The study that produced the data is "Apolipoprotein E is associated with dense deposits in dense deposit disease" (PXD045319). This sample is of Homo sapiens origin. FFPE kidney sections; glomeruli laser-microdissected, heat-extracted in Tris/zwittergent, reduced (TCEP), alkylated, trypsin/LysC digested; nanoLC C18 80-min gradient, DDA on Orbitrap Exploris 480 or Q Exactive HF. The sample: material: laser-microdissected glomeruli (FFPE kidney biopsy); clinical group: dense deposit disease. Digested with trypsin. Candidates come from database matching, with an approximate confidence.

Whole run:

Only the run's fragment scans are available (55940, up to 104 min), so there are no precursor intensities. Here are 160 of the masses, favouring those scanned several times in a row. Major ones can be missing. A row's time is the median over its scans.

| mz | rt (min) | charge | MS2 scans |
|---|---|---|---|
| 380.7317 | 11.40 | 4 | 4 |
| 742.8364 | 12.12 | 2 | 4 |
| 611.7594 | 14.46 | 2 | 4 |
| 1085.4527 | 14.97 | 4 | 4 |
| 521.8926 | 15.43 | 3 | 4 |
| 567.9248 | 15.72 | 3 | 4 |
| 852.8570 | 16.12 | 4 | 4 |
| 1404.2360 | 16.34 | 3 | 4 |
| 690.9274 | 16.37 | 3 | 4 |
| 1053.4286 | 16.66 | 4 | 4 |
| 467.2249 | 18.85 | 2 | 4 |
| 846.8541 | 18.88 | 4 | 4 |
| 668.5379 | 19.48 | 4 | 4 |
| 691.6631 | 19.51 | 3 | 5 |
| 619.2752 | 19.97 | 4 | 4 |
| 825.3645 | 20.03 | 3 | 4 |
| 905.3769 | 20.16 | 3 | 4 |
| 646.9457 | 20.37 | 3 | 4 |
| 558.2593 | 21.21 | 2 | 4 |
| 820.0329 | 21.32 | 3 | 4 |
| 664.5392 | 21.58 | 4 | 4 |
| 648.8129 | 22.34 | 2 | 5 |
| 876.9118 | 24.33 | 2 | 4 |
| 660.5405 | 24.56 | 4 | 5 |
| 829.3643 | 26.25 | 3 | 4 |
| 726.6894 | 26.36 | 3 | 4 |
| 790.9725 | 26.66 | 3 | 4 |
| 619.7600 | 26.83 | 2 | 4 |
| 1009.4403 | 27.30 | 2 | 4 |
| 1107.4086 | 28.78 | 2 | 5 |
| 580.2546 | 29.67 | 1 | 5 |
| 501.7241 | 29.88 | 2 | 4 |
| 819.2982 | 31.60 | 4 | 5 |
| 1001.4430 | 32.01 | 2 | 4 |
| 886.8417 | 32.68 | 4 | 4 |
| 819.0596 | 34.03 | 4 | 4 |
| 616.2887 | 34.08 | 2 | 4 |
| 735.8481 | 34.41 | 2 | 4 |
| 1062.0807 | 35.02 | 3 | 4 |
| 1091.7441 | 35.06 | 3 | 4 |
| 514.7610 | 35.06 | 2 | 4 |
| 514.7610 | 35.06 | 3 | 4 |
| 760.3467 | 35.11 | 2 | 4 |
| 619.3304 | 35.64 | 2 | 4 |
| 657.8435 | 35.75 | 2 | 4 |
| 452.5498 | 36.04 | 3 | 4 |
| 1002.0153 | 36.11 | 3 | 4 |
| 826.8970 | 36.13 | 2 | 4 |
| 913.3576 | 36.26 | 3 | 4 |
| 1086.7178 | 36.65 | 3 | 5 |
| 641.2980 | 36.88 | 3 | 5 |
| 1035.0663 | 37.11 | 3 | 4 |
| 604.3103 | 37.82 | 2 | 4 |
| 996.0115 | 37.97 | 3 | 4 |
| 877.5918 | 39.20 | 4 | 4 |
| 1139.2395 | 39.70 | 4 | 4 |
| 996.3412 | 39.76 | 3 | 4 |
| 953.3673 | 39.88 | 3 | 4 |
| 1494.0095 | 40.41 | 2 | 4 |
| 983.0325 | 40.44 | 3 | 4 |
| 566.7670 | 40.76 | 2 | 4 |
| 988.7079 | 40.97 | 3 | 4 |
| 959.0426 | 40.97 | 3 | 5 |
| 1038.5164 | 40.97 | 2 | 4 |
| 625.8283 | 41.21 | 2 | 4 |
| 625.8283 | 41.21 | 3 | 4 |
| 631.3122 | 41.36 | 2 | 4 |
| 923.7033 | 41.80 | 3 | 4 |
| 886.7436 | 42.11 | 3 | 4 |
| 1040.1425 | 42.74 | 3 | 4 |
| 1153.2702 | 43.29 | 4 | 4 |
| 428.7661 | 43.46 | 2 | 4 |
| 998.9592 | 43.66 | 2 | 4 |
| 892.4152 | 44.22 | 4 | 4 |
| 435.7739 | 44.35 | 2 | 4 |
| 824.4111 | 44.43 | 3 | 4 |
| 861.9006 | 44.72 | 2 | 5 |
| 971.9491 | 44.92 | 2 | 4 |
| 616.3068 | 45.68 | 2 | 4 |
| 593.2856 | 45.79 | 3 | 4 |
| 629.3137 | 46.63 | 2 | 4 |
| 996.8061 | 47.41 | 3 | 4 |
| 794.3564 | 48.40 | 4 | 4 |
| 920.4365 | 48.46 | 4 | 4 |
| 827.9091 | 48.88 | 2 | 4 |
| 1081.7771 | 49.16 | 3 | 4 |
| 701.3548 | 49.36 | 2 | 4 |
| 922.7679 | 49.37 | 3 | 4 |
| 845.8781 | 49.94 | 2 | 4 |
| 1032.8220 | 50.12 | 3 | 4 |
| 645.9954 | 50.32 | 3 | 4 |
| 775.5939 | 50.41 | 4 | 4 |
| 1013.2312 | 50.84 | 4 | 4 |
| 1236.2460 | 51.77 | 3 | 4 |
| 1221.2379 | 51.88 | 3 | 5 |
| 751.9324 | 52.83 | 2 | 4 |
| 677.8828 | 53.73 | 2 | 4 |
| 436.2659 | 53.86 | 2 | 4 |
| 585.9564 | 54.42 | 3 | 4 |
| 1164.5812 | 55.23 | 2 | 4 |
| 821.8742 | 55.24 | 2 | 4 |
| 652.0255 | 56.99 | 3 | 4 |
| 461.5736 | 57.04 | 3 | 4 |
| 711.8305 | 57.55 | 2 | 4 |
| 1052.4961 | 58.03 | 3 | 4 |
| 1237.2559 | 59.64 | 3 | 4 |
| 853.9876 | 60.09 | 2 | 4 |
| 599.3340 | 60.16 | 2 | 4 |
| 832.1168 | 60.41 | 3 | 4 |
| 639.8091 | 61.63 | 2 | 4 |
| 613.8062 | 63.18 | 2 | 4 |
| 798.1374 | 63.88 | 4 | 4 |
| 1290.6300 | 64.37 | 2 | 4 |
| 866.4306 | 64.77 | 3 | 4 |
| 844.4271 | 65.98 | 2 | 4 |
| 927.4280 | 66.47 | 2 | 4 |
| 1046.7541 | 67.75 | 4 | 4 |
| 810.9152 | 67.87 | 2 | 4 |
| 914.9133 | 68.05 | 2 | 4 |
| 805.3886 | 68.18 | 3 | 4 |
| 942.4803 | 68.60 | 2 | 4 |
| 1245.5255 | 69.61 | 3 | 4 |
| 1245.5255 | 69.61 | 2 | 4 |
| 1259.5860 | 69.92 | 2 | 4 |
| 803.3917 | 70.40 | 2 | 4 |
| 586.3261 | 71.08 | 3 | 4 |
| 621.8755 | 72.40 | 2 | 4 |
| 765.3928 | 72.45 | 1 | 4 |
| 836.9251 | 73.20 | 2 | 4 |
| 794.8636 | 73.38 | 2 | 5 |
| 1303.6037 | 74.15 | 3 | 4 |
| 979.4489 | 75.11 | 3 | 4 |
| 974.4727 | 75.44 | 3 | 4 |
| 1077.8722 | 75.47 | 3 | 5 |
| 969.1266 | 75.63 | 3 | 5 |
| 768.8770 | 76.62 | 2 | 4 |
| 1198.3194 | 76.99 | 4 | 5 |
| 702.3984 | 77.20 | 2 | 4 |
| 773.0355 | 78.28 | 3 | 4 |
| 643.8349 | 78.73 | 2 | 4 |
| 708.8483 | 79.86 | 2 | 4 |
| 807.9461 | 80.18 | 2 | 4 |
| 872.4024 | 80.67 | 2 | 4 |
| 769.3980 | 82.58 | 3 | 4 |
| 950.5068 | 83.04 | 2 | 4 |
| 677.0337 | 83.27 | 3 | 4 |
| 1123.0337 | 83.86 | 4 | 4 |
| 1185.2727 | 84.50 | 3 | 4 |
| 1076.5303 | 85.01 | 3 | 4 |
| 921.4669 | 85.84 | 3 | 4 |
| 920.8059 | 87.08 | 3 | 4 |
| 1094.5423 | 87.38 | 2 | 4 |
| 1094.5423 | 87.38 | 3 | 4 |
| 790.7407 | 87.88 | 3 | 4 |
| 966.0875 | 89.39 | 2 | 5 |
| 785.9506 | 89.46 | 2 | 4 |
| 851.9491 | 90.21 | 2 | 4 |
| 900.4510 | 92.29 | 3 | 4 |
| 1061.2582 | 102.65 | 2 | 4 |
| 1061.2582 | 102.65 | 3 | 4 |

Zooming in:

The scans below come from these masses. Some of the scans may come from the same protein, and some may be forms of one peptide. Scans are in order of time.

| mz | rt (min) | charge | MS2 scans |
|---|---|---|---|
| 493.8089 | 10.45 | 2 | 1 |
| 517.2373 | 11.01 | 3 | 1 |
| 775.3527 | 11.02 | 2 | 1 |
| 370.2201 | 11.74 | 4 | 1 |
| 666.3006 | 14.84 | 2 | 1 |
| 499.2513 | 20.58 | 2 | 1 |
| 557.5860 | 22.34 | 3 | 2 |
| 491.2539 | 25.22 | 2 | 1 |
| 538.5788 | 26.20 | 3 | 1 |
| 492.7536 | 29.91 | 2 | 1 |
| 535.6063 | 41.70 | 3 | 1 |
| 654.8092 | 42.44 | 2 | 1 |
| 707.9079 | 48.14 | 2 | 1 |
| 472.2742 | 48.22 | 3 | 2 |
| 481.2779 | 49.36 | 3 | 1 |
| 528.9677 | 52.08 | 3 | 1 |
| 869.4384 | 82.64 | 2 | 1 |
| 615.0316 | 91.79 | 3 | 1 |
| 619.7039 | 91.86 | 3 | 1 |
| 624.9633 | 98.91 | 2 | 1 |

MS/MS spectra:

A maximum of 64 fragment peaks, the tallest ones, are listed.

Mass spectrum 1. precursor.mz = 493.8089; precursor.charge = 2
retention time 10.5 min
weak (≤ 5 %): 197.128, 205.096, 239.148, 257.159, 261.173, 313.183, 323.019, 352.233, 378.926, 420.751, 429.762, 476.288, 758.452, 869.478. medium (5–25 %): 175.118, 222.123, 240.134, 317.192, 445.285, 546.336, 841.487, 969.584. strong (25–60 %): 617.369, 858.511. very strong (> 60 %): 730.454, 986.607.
Fragment matches:
- 175.118: y1 +R
- 317.192: y3 +AA
- 445.285: y4 +K
- 546.336: y5 +T
- 617.369: y6 +A
- 730.454: y7 +L
- 858.511: y8 +Q
- 429.762: y8++
- 257.159: b2 +KQ
- 841.487: y8-NH3
- 420.751: y8-H2O++
- 239.148: b2-H2O
- 240.134: b2-NH3
- 352.233: b3-H2O
- 986.607: precursor
- 313.183: internal-QLA
Putative peptide: KQLATKAAR (almost certain)
Source protein: Histone H3.3 (H3-3A, P84243) (or a close relative)

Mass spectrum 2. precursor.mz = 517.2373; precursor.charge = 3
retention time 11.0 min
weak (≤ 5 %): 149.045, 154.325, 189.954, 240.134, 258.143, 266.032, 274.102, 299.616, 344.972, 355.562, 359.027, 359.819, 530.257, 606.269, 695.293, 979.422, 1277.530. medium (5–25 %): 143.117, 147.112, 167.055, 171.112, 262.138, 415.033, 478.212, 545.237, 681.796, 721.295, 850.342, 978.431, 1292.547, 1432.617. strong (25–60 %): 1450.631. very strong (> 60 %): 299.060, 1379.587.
Fragment matches:
- 147.112: y1 +K
- 262.138: y2 +D
- 478.212: y4 +SE
- 606.269: y5 +Q
- 721.295: y6 +D
- 850.342: y7 +E
- 978.431: y8 +K
- 1292.547: y11 +GEQ
- 1379.587: y12 +S
- 1450.631: y13 +A
- 171.112: b2 +VA
- 258.143: b3 +S
- 545.237: y9-NH3++
- 1432.617: y13-H2O
- 240.134: b3-H2O
- 143.117: a2
- 274.102: internal-SGE
Putative peptide: VASGEQKEDQSEDK (almost certain)
Source protein: Transforming growth factor beta-1-induced transcript 1 protein (TGFB1I1, O43294)

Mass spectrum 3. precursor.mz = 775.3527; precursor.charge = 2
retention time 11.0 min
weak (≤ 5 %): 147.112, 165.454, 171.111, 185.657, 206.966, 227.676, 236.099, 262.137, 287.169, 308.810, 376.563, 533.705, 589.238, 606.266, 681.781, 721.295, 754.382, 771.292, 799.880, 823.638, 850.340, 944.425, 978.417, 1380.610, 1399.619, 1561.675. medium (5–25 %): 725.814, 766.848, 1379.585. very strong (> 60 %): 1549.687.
The same neutral mass as scan 2, in a different charge state and at about the same time. Recurring here: scan 2's b2, y1, y2, y5, y6, y7 and y12.
Fragment matches:
- 147.112: y1 +K
- 262.137: y2 +D
- 606.266: y5 +QSE
- 721.295: y6 +D
- 850.340: y7 +E
- 1379.585: y12
- 725.814: y13++ +A
- 171.111: b2 +VA
- 944.425: b9
- 589.238: y5-NH3
- 681.781: y12-NH3++
- 1549.687: precursor
Putative peptide: VASGEQKEDQSEDK (almost certain)
Source protein: Transforming growth factor beta-1-induced transcript 1 protein (TGFB1I1, O43294)

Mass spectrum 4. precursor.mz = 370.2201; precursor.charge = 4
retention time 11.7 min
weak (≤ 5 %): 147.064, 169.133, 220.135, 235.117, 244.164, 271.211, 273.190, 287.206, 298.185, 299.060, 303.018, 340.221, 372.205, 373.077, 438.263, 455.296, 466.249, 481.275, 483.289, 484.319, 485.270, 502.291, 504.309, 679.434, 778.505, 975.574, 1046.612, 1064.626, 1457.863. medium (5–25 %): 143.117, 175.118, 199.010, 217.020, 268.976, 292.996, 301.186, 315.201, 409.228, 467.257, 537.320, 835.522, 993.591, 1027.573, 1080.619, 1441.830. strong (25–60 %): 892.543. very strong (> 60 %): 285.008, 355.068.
Fragment matches:
- 175.118: y1 +R
- 409.228: y3 +PH
- 537.320: y4 +K
- 679.434: y5 +K[+14.0157]
- 340.221: y5++
- 778.505: y6 +V
- 835.522: y7 +G
- 892.543: y8 +G
- 298.185: y8+++
- 993.591: y9 +T
- 1080.619: y10 +S
- 301.186: b3 +K[+14.0157]SA
- 485.270: b5 +PS
- 438.263: y8-NH3++
- 975.574: y9-H2O
- 467.257: b5-H2O
- 273.190: a3
Putative peptide: K[+14.0157]SAPSTGGVK[+14.0157]KPHR (highly likely)
Source protein: Histone H3.3 (H3-3A, P84243)

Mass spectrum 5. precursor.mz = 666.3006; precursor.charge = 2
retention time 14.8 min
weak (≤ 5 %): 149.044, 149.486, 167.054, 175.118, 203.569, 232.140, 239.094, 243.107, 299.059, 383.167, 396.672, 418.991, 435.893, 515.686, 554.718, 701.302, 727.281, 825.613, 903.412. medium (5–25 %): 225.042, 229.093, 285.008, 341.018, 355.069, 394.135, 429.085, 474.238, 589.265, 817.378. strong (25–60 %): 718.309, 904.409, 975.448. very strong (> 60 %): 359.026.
Fragment matches:
- 175.118: y1 +R
- 232.140: y2 +G
- 474.238: y5 +GNA
- 589.265: y6 +N[+0.9840]
- 718.309: y7 +E
- 817.378: y8 +V
- 904.409: y9 +S
- 975.448: y10 +A
- 229.093: b3 +GGN
- 243.107: internal-NQ
Putative peptide: GGNQASVEN[+0.9840]GNAGR (almost certain)
Source protein: Extracellular superoxide dismutase [Cu-Zn] (SOD3, P08294)

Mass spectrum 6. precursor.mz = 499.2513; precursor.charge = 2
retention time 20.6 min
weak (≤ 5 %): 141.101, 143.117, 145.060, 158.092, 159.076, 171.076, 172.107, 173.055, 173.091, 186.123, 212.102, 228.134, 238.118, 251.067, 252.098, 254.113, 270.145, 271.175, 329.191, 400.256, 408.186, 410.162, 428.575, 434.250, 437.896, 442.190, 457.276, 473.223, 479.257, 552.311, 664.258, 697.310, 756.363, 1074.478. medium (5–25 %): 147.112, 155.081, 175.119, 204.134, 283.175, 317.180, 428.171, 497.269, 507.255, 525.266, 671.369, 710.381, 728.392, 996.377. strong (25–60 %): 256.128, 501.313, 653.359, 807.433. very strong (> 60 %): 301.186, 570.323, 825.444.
Fragment matches:
- 147.112: y1 +K
- 204.134: y2 +G
- 301.186: y3 +P
- 400.256: y4 +V
- 457.276: y5 +G
- 570.323: y6 +P[+15.9949]
- 671.369: y7 +T
- 728.392: y8 +G
- 825.444: y9 +P
- 173.055: b2 +GD
- 697.310: b8
- 186.123: y2-H2O
- 283.175: y3-H2O
- 653.359: y7-H2O
- 710.381: y8-H2O
- 807.433: y9-H2O
- 252.098: b3-H2O
- 410.162: b5-H2O
- 145.060: a2
- 155.081: internal-PG
- 159.076: internal-GT
- 171.076: internal-P[+15.9949]G
- 238.118: internal-PGT-H2O
- 256.128: internal-PGT
- 270.145: internal-P[+15.9949]GV
- 525.266: internal-PGTP[+15.9949]GV
Putative peptide: GDPGTP[+15.9949]GVPGK (highly likely)
Source protein: Collagen alpha-1(IV) chain (COL4A1, P02462)

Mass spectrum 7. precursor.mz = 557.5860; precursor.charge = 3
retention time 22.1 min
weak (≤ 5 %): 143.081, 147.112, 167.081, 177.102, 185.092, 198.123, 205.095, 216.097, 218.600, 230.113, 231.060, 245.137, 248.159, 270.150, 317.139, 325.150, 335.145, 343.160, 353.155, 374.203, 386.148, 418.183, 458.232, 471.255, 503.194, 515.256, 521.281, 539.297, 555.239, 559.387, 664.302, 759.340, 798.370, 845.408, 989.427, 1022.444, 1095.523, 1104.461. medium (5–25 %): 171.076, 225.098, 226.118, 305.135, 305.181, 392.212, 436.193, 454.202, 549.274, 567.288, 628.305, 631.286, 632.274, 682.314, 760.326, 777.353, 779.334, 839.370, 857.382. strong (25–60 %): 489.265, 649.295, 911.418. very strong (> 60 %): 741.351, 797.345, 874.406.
Fragment matches:
- 147.112: y1 +K
- 248.159: y2 +T
- 305.181: y3 +G
- 392.212: y4 +S
- 489.265: y5 +P
- 245.137: y5++
- 649.295: y6 +C[+57.0215]
- 325.150: y6++
- 777.353: y7 +Q
- 874.406: y8 +P
- 989.427: y9 +D
- 1104.461: y10 +D
- 225.098: b2 +HS
- 353.155: b3 +Q
- 454.202: b4 +T
- 567.288: b5 +I
- 682.314: b6 +D
- 797.345: b7 +D
- 1022.444: b9 +PQ
- 374.203: y4-H2O
- 471.255: y5-H2O
- 631.286: y6-H2O
- 632.274: y6-NH3
- 759.340: y7-H2O
- 760.326: y7-NH3
- 857.382: y8-NH3
- 335.145: b3-H2O
- 436.193: b4-H2O
- 218.600: b4-H2O++
- 549.274: b5-H2O
- 664.302: b6-H2O
- 779.334: b7-H2O
- 167.081: internal-PS-H2O
- 185.092: internal-PS
- 198.123: internal-PQ-CO
- 216.097: internal-SQ
- 226.118: internal-PQ
- 230.113: internal-QT
- 231.060: internal-DD
- 343.160: internal-PSGT
- 386.148: internal-PQC[+57.0215]
Putative peptide: HSQTIDDPQC[+57.0215]PSGTK (almost certain)
Source protein: Collagen alpha-1(IV) chain (COL4A1, P02462)

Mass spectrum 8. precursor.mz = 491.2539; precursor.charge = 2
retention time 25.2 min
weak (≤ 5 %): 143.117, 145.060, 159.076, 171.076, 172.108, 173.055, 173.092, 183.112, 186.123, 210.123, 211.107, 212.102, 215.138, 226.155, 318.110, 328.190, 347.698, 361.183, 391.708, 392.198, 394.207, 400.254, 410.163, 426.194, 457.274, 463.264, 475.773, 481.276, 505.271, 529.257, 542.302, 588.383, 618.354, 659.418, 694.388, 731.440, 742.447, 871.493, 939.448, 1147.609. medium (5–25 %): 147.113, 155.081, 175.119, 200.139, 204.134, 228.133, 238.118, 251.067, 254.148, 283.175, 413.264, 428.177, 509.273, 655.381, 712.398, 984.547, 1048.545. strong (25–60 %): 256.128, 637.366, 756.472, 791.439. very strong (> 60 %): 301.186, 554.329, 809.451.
Compared with scan 6, the neutral mass is about 15.99 Da lighter. The peaks in common include scan 6's b2, y1, y2, y3, y4 and y5. Moved by the same mass: scan 6's y6 to 554.329, y7 to 655.381, y8 to 712.398, y9 to 809.451.
Fragment matches:
- 147.113: y1 +K
- 204.134: y2 +G
- 301.186: y3 +P
- 400.254: y4 +V
- 457.274: y5 +G
- 554.329: y6 +P
- 655.381: y7 +T
- 328.190: y7++
- 712.398: y8 +G
- 809.451: y9 +P
- 173.055: b2 +GD
- 428.177: b5 +PGT
- 186.123: y2-H2O
- 283.175: y3-H2O
- 637.366: y7-H2O
- 694.388: y8-H2O
- 347.698: y8-H2O++
- 791.439: y9-H2O
- 410.163: b5-H2O
- 145.060: a2
- 155.081: internal-PG
- 159.076: internal-GT
- 238.118: internal-PGT-H2O
- 254.148: internal-PGV
- 256.128: internal-PGT
- 509.273: internal-PGTPGV
Putative peptide: GDPGTPGVPGK (almost certain)
Source protein: Collagen alpha-1(IV) chain (COL4A1, P02462)

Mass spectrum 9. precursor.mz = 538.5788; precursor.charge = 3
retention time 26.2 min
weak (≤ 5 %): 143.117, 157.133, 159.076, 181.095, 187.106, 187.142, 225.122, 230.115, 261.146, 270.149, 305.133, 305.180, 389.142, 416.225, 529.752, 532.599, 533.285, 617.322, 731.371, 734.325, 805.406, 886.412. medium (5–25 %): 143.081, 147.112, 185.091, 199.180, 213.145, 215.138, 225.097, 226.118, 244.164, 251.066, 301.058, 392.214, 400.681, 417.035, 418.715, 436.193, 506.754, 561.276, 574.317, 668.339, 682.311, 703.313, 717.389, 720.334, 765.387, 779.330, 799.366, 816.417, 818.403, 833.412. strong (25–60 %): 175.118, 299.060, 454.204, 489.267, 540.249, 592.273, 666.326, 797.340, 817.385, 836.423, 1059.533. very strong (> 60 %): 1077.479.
Relative to scan 7, this peptide measures about 57.02 Da lighter. Shared peaks include scan 7's b2, b4, b6, b7, y1, y3, y4 and y5. Moved by the same mass: that scan's y6 to 592.273, y7 to 720.334, y8 to 817.385.
Fragment matches:
- 147.112: y1 +K
- 305.180: y3 +GT
- 392.214: y4 +S
- 489.267: y5 +P
- 592.273: y6 +C
- 720.334: y7 +Q
- 817.385: y8 +P
- 225.097: b2 +HS
- 454.204: b4 +QT
- 682.311: b6 +ID
- 797.340: b7 +D
- 703.313: y7-NH3
- 799.366: y8-H2O
- 400.681: y8-NH3++
- 436.193: b4-H2O
- 779.330: b7-H2O
Putative peptide: HSQTIDDPQCPSGTK (almost certain)
Source protein: Collagen alpha-1(IV) chain (COL4A1, P02462)

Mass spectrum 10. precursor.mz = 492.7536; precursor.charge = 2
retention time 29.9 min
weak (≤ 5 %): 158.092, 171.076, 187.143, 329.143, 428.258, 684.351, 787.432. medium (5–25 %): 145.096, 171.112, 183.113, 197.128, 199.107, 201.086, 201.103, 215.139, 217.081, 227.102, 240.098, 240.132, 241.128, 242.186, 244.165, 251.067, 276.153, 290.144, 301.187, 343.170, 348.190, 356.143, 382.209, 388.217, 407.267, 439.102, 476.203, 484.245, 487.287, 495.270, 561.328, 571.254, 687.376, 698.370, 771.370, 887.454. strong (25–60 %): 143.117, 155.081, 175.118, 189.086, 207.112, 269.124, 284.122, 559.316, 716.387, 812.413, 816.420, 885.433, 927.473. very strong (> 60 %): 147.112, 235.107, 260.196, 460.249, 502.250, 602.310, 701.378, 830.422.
Fragment matches:
- 147.112: y1 +K
- 244.165: y2 +P
- 301.187: y3 +G
- 388.217: y4 +S
- 487.287: y5 +V
- 602.310: y6 +D
- 701.378: y7 +V
- 830.422: y8 +E
- 927.473: y9 +P
- 155.081: b2 +GP
- 284.122: b3 +E
- 684.351: y7-NH3
- 812.413: y8-H2O
Putative peptide: GPEVDVSGPK (almost certain)
Source protein: Neuroblast differentiation-associated protein AHNAK (AHNAK, Q09666)

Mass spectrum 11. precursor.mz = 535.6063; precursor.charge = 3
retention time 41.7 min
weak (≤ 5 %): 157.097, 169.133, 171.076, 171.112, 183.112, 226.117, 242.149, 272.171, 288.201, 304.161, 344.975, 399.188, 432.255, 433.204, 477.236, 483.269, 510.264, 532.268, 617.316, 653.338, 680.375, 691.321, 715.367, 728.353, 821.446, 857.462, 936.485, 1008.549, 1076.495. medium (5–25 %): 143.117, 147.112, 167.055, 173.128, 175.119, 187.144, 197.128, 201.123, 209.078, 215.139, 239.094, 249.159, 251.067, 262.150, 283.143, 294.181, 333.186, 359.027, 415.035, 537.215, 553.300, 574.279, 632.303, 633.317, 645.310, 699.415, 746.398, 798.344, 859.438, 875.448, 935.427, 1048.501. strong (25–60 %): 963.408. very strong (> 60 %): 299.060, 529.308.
Fragment matches:
- 175.119: y1 +R
- 333.186: y3 +TG
- 432.255: y4 +V
- 529.308: y5 +P
- 699.415: y7 +GL
- 859.438: y8 +C[+57.0215]
- 574.279: b5
- 645.310: b6 +A
- 963.408: b9 +TC[+57.0215]G
- 1076.495: b10 +L
- 728.353: b7-H2O
- 617.316: a6
- 1048.501: a10
Putative peptide: RGSLC[+57.0215]ATC[+57.0215]GLPVTGR (almost certain)
Source protein: Transforming growth factor beta-1-induced transcript 1 protein (TGFB1I1, O43294)

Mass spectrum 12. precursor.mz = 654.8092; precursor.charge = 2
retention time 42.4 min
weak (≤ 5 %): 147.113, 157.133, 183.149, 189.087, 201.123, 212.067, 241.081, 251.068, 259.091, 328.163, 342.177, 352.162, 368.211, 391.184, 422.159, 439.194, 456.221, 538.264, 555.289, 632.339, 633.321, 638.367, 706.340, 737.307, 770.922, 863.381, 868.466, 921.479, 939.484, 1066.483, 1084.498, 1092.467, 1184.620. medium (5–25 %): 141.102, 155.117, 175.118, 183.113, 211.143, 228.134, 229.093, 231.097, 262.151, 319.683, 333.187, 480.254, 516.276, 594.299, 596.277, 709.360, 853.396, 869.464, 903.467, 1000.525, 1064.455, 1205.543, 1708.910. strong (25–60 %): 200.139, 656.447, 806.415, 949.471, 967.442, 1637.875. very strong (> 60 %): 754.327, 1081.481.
Fragment matches:
- 175.118: y1 +R
- 262.151: y2 +S
- 333.187: y3 +A
- 480.254: y4 +F
- 594.299: y5 +N
- 754.327: y6 +C[+57.0215]
- 853.396: y7 +V
- 967.442: y8 +N
- 1081.481: y9 +N
- 228.134: b2 +NI
- 342.177: b3 +N
- 456.221: b4 +N
- 555.289: b5 +V
- 737.307: y6-NH3
- 1064.455: y9-NH3
- 439.194: b4-NH3
- 538.264: b5-NH3
- 200.139: a2
- 229.093: internal-NN
- 328.163: internal-NNV
Putative peptide: NINNVC[+57.0215]NFASR (almost certain)
Source protein: Collagen alpha-1(IV) chain (COL4A1, P02462) (or a close relative)

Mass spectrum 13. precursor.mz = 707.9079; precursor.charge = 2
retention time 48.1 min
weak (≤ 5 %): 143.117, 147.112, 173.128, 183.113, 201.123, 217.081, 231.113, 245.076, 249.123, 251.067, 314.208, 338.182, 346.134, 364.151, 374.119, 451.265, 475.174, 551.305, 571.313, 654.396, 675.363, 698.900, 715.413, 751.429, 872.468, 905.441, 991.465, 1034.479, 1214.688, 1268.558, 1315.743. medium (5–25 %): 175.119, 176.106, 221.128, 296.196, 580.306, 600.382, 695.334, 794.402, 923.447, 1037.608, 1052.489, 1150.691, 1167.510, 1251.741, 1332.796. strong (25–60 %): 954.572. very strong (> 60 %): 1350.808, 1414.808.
Fragment matches:
- 175.119: y1 +R
- 600.382: y5
- 715.413: y6 +D
- 954.572: y8 +PK[+14.0157]
- 551.305: y9++ +M[+15.9949]
- 1214.688: y10 +I
- 1315.743: y11 +T
- 201.123: b2 +VT
- 314.208: b3 +I
- 1037.608: y9-CH4SO
- 1150.691: y10-CH4SO
- 1251.741: y11-CH4SO
- 183.113: b2-H2O
- 296.196: b3-H2O
- 751.429: b7-CH4SO
- 173.128: a2
- 698.900: precursor-H2O++
- 1414.808: precursor
Putative peptide: VTIM[+15.9949]PK[+14.0157]DIQLAR (highly likely)
Source protein: Histone H3.3 (H3-3A, P84243) (or a close relative)

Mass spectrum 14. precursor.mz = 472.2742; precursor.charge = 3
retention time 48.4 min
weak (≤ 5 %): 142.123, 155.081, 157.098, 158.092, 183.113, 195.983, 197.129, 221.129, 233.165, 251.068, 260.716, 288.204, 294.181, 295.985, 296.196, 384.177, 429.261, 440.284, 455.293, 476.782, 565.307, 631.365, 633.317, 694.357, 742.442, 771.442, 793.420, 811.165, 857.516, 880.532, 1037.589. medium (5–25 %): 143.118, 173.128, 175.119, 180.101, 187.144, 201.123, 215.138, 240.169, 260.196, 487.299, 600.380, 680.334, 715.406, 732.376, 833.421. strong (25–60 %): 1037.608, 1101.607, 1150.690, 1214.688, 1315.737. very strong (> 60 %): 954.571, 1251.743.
The same neutral mass as scan 13, at another charge and at about the same time. Recurring here: scan 13's b2, y1, y5, y6, y8, y10 and y11.
Fragment matches:
- 175.119: y1 +R
- 487.299: y4 +QLA
- 600.380: y5 +I
- 715.406: y6 +D
- 857.516: y7 +K[+14.0157]
- 429.261: y7++
- 954.571: y8 +P
- 1101.607: y9 +M[+15.9949]
- 1214.688: y10 +I
- 1315.737: y11 +T
- 201.123: b2 +VT
- 158.092: y1-NH3
- 1037.608: y9-CH4SO
- 1150.690: y10-CH4SO
- 1251.743: y11-CH4SO
- 183.113: b2-H2O
- 296.196: b3-H2O
- 173.128: a2
- 187.144: internal-TI-CO
- 197.129: internal-TI-H2O
- 215.138: internal-TI
- 240.169: internal-PK[+14.0157]
Putative peptide: VTIM[+15.9949]PK[+14.0157]DIQLAR (highly likely)
Source protein: Histone H3.3 (H3-3A, P84243) (or a close relative)

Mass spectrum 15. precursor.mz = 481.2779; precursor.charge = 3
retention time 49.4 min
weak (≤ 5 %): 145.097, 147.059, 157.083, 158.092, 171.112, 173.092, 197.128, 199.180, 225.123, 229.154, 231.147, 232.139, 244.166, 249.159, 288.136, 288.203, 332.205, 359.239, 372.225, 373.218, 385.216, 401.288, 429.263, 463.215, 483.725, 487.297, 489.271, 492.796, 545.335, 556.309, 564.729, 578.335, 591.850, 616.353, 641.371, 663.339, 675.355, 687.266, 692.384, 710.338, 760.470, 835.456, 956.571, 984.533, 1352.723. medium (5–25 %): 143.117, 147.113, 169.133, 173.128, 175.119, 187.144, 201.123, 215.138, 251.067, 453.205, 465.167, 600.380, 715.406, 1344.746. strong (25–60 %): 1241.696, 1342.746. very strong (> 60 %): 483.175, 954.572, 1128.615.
Relative to scan 13, the neutral mass is about 27.01 Da heavier. The peaks in common include that scan's b2, y1, y5 and y6. Shifted by that mass: scan 13's y10 to 1241.696, y11 to 1342.746.
Fragment matches:
- 175.119: y1 +R
- 359.239: y3 +LA
- 487.297: y4 +Q
- 600.380: y5 +I
- 715.406: y6 +D
- 1128.615: y9 +MPK[+57.0215]
- 1241.696: y10 +I
- 1342.746: y11 +T
- 201.123: b2 +VT
- 158.092: y1-NH3
- 173.128: a2
Putative peptide: VTIMPK[+57.0215]DIQLAR (about even) or VTIM[+57.0215]PKDIQLAR (less likely)
Positional isomers that this scan does not fully resolve.
Source protein: Histone H3.3 (H3-3A, P84243) (or a close relative), if the peptide is right

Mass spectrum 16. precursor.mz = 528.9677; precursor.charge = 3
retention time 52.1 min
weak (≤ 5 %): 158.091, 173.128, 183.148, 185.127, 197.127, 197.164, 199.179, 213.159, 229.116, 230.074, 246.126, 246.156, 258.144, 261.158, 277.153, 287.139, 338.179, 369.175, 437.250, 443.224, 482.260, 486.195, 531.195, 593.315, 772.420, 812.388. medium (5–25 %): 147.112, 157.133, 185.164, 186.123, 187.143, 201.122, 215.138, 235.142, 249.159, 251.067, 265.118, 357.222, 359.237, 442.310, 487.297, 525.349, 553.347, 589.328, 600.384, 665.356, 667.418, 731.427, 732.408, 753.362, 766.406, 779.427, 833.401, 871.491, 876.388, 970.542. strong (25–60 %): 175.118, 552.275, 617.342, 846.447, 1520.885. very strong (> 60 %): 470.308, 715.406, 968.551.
Relative to scan 13, this peptide measures about 170.08 Da heavier. Recurring here: that scan's y1, y5 and y6.
Fragment matches:
- 175.118: y1 +R
- 246.156: y2 +A
- 359.237: y3 +L
- 487.297: y4 +Q
- 600.384: y5 +I
- 715.406: y6 +D
- 871.491: y7 +K[+27.9949]
- 968.551: y8 +P
- 665.356: y11++ +TIM[+15.9949]
- 357.222: b3 +RVT
- 470.308: b4 +I
- 617.342: b5 +M[+15.9949]
- 158.091: y1-NH3
- 553.347: b5-CH4SO
- 442.310: a4
- 157.133: internal-LA-CO
- 173.128: internal-VT-CO
- 185.127: internal-LA
- 187.143: internal-TI-CO
- 197.127: internal-TI-H2O
- 201.122: internal-VT
- 215.138: internal-TI
- 229.116: internal-DI
- 369.175: internal-PK[+27.9949]D
- 482.260: internal-PK[+27.9949]DI
Putative peptide: RVTIM[+15.9949]PK[+27.9949]DIQLAR (highly likely)
Source protein: Histone H3.3 (H3-3A, P84243) (or a close relative)

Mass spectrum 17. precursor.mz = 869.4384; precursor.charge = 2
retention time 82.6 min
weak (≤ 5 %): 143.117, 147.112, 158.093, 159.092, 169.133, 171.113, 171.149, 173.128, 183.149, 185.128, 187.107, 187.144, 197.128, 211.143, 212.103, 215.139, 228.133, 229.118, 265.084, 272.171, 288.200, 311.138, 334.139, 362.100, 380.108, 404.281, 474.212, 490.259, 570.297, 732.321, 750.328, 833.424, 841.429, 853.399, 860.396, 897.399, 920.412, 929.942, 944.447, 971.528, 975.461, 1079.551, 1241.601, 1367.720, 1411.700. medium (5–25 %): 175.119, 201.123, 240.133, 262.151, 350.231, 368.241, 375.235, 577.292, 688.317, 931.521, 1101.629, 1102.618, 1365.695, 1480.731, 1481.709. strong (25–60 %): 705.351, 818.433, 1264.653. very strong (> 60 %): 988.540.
Fragment matches:
- 175.119: y1 +R
- 262.151: y2 +S
- 375.235: y3 +L
- 490.259: y4 +D
- 577.292: y5 +S
- 705.351: y6 +Q
- 818.433: y7 +L
- 931.521: y8 +L
- 988.540: y9 +G
- 1101.629: y10 +L
- 1264.653: y11 +M[+31.9898]
- 1365.695: y12 +T
- 1480.731: y13 +D
- 474.212: b5
- 750.328: b7 +M[+31.9898]L
- 158.093: y1-NH3
- 688.317: y6-NH3
- 971.528: y9-NH3
- 240.133: b3-H2O
- 732.321: b7-H2O
- 143.117: internal-LG-CO
- 171.113: internal-LG
- 173.128: internal-SL-CO
- 201.123: internal-SL
- 229.118: internal-LD
- 265.084: internal-TM[+31.9898]
- 362.100: internal-DTM[+31.9898]-H2O
- 380.108: internal-DTM[+31.9898]
Putative peptide: GSLDTM[+31.9898]LGLLQSDLSR (highly likely)
Source protein: Transforming growth factor beta-1-induced transcript 1 protein (TGFB1I1, O43294)

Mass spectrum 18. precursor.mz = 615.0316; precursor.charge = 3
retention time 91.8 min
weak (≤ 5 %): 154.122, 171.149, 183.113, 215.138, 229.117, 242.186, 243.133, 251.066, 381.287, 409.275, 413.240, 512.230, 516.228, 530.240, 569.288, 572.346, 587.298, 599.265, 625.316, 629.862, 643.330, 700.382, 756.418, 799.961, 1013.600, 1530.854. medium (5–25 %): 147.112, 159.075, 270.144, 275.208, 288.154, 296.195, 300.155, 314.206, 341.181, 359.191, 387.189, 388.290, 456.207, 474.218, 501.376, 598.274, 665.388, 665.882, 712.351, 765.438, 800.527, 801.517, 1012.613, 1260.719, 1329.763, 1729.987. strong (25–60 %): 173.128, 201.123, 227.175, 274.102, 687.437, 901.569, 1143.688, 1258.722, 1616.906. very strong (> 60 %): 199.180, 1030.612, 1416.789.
Fragment matches:
- 147.112: y1 +K
- 275.208: y2 +K
- 388.290: y3 +L
- 501.376: y4 +I
- 687.437: y6 +GE
- 800.527: y7 +I
- 901.569: y8 +T
- 1030.612: y9 +E
- 1143.688: y10 +I
- 572.346: y10++
- 1258.722: y11 +D
- 629.862: y11++
- 1329.763: y12 +A
- 665.388: y12++
- 1416.789: y13 +S
- 765.438: y14++ +I
- 1616.906: y15 +S
- 1729.987: y16 +L
- 227.175: b2 +IL
- 314.206: b3 +S
- 700.382: b7
- 1012.613: y9-H2O
- 799.961: y15-H2O++
- 296.195: b3-H2O
- 409.275: b4-H2O
- 199.180: a2
- 159.075: internal-SA
- 173.128: internal-LS-CO
- 183.113: internal-LS-H2O
- 201.123: internal-LS
- 215.138: internal-TI
- 229.117: internal-DI
- 242.186: internal-LK
- 243.133: internal-IE
- 270.144: internal-SIS-H2O
- 274.102: internal-SAD
- 288.154: internal-SIS
- 300.155: internal-ADI
- 359.191: internal-SISA
- 387.189: internal-ISAD
- 413.240: internal-IGEI
Putative peptide: ILSISADIETIGEILKK (almost certain)
Source protein: Heterogeneous nuclear ribonucleoprotein K (HNRNPK, P61978)

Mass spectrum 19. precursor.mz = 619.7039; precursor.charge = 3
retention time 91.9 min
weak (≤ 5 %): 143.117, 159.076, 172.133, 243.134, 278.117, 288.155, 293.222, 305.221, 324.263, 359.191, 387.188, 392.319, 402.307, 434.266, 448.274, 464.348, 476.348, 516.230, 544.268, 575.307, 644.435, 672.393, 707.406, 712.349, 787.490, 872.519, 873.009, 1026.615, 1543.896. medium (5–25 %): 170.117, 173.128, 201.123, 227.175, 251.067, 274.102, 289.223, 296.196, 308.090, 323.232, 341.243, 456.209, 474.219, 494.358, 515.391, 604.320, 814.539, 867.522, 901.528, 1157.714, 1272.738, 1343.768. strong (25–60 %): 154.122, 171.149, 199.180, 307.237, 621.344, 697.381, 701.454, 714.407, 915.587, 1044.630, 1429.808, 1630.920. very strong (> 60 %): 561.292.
Compared with scan 18, the neutral mass is about 14.02 Da heavier. The peaks in common include that scan's b2. Shifted by that mass: that scan's y2 to 289.223, y3 to 402.307, y4 to 515.391, y6 to 701.454, y7 to 814.539.
Fragment matches:
- 289.223: y2 +KK[+14.0157]
- 402.307: y3 +L
- 515.391: y4 +I
- 644.435: y5 +E
- 701.454: y6 +G
- 814.539: y7 +I
- 915.587: y8 +T
- 1044.630: y9 +E
- 1157.714: y10 +I
- 1272.738: y11 +D
- 1343.768: y12 +A
- 672.393: y12++
- 1543.896: y14 +IS
- 1630.920: y15 +S
- 227.175: b2 +IL
- 143.117: y1-H2O
- 1026.615: y9-H2O
- 296.196: b3-H2O
- 199.180: a2
- 274.102: internal-SAD
- 288.155: internal-SIS
- 359.191: internal-SISA
- 387.188: internal-ISAD
Putative peptide: ILSISADIETIGEILKK[+14.0157] (about even) or ILSISADIETIGEILK[+14.0157]K (less likely)
Positional isomers that this scan does not fully resolve.
Source protein: Heterogeneous nuclear ribonucleoprotein K (HNRNPK, P61978)

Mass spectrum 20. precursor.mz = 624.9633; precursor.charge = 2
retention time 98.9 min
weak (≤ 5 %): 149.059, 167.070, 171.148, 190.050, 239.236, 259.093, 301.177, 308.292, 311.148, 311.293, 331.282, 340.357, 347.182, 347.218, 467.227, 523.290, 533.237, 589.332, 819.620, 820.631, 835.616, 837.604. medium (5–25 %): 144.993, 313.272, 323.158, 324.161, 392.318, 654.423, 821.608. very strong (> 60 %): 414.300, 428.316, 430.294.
Fragment matches: no assignments
Putative peptide: no peptide assigned

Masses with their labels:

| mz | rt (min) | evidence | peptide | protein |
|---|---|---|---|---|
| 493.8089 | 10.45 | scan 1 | KQLATKAAR | H3-3A (or a close relative) |
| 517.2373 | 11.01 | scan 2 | VASGEQKEDQSEDK | TGFB1I1 |
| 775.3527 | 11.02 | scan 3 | VASGEQKEDQSEDK | TGFB1I1 |
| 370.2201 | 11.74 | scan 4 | K[+14.0157]SAPSTGGVK[+14.0157]KPHR | H3-3A |
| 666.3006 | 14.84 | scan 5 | GGNQASVEN[+0.9840]GNAGR | SOD3 |
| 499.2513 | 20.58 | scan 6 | GDPGTP[+15.9949]GVPGK | COL4A1 |
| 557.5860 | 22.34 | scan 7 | HSQTIDDPQC[+57.0215]PSGTK | COL4A1 |
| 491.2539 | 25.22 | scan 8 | GDPGTPGVPGK | COL4A1 |
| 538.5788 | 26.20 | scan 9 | HSQTIDDPQCPSGTK | COL4A1 |
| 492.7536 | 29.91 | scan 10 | GPEVDVSGPK | AHNAK |
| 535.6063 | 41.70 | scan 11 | RGSLC[+57.0215]ATC[+57.0215]GLPVTGR | TGFB1I1 |
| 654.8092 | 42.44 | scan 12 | NINNVC[+57.0215]NFASR | COL4A1 (or a close relative) |
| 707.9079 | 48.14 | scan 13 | VTIM[+15.9949]PK[+14.0157]DIQLAR | H3-3A (or a close relative) |
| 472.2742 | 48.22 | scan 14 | VTIM[+15.9949]PK[+14.0157]DIQLAR | H3-3A (or a close relative) |
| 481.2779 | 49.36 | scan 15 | VTIMPK[+57.0215]DIQLAR (uncertain) | H3-3A (or a close relative), if the peptide is right |
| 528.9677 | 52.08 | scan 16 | RVTIM[+15.9949]PK[+27.9949]DIQLAR | H3-3A (or a close relative) |
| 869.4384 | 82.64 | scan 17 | GSLDTM[+31.9898]LGLLQSDLSR | TGFB1I1 |
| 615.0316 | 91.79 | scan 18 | ILSISADIETIGEILKK | HNRNPK |
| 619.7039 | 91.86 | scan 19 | ILSISADIETIGEILKK[+14.0157] (site uncertain) | HNRNPK |
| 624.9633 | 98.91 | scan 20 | unassigned | - |

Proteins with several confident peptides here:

- Scans 1, 4, 13, 14 and 16: 4 peptides of Histone H3.3 (H3-3A, P84243). These scans cover residues 19-41 and 117-129 of its 136 residues. 3 of the peptides could also come from a close relative. Scan 15 may belong here too.
- Scans 2, 3, 11 and 17: 3 peptides of Transforming growth factor beta-1-induced transcript 1 protein (TGFB1I1, O43294). These scans cover residues 120-133, 202-217 and 401-415 of its 461 residues.
- Scans 6, 7, 8, 9 and 12: 3 peptides of Collagen alpha-1(IV) chain (COL4A1, P02462). These scans cover residues 969-979, 1451-1465 and 1506-1516 of its 1669 residues. 1 of the peptides could also come from a close relative.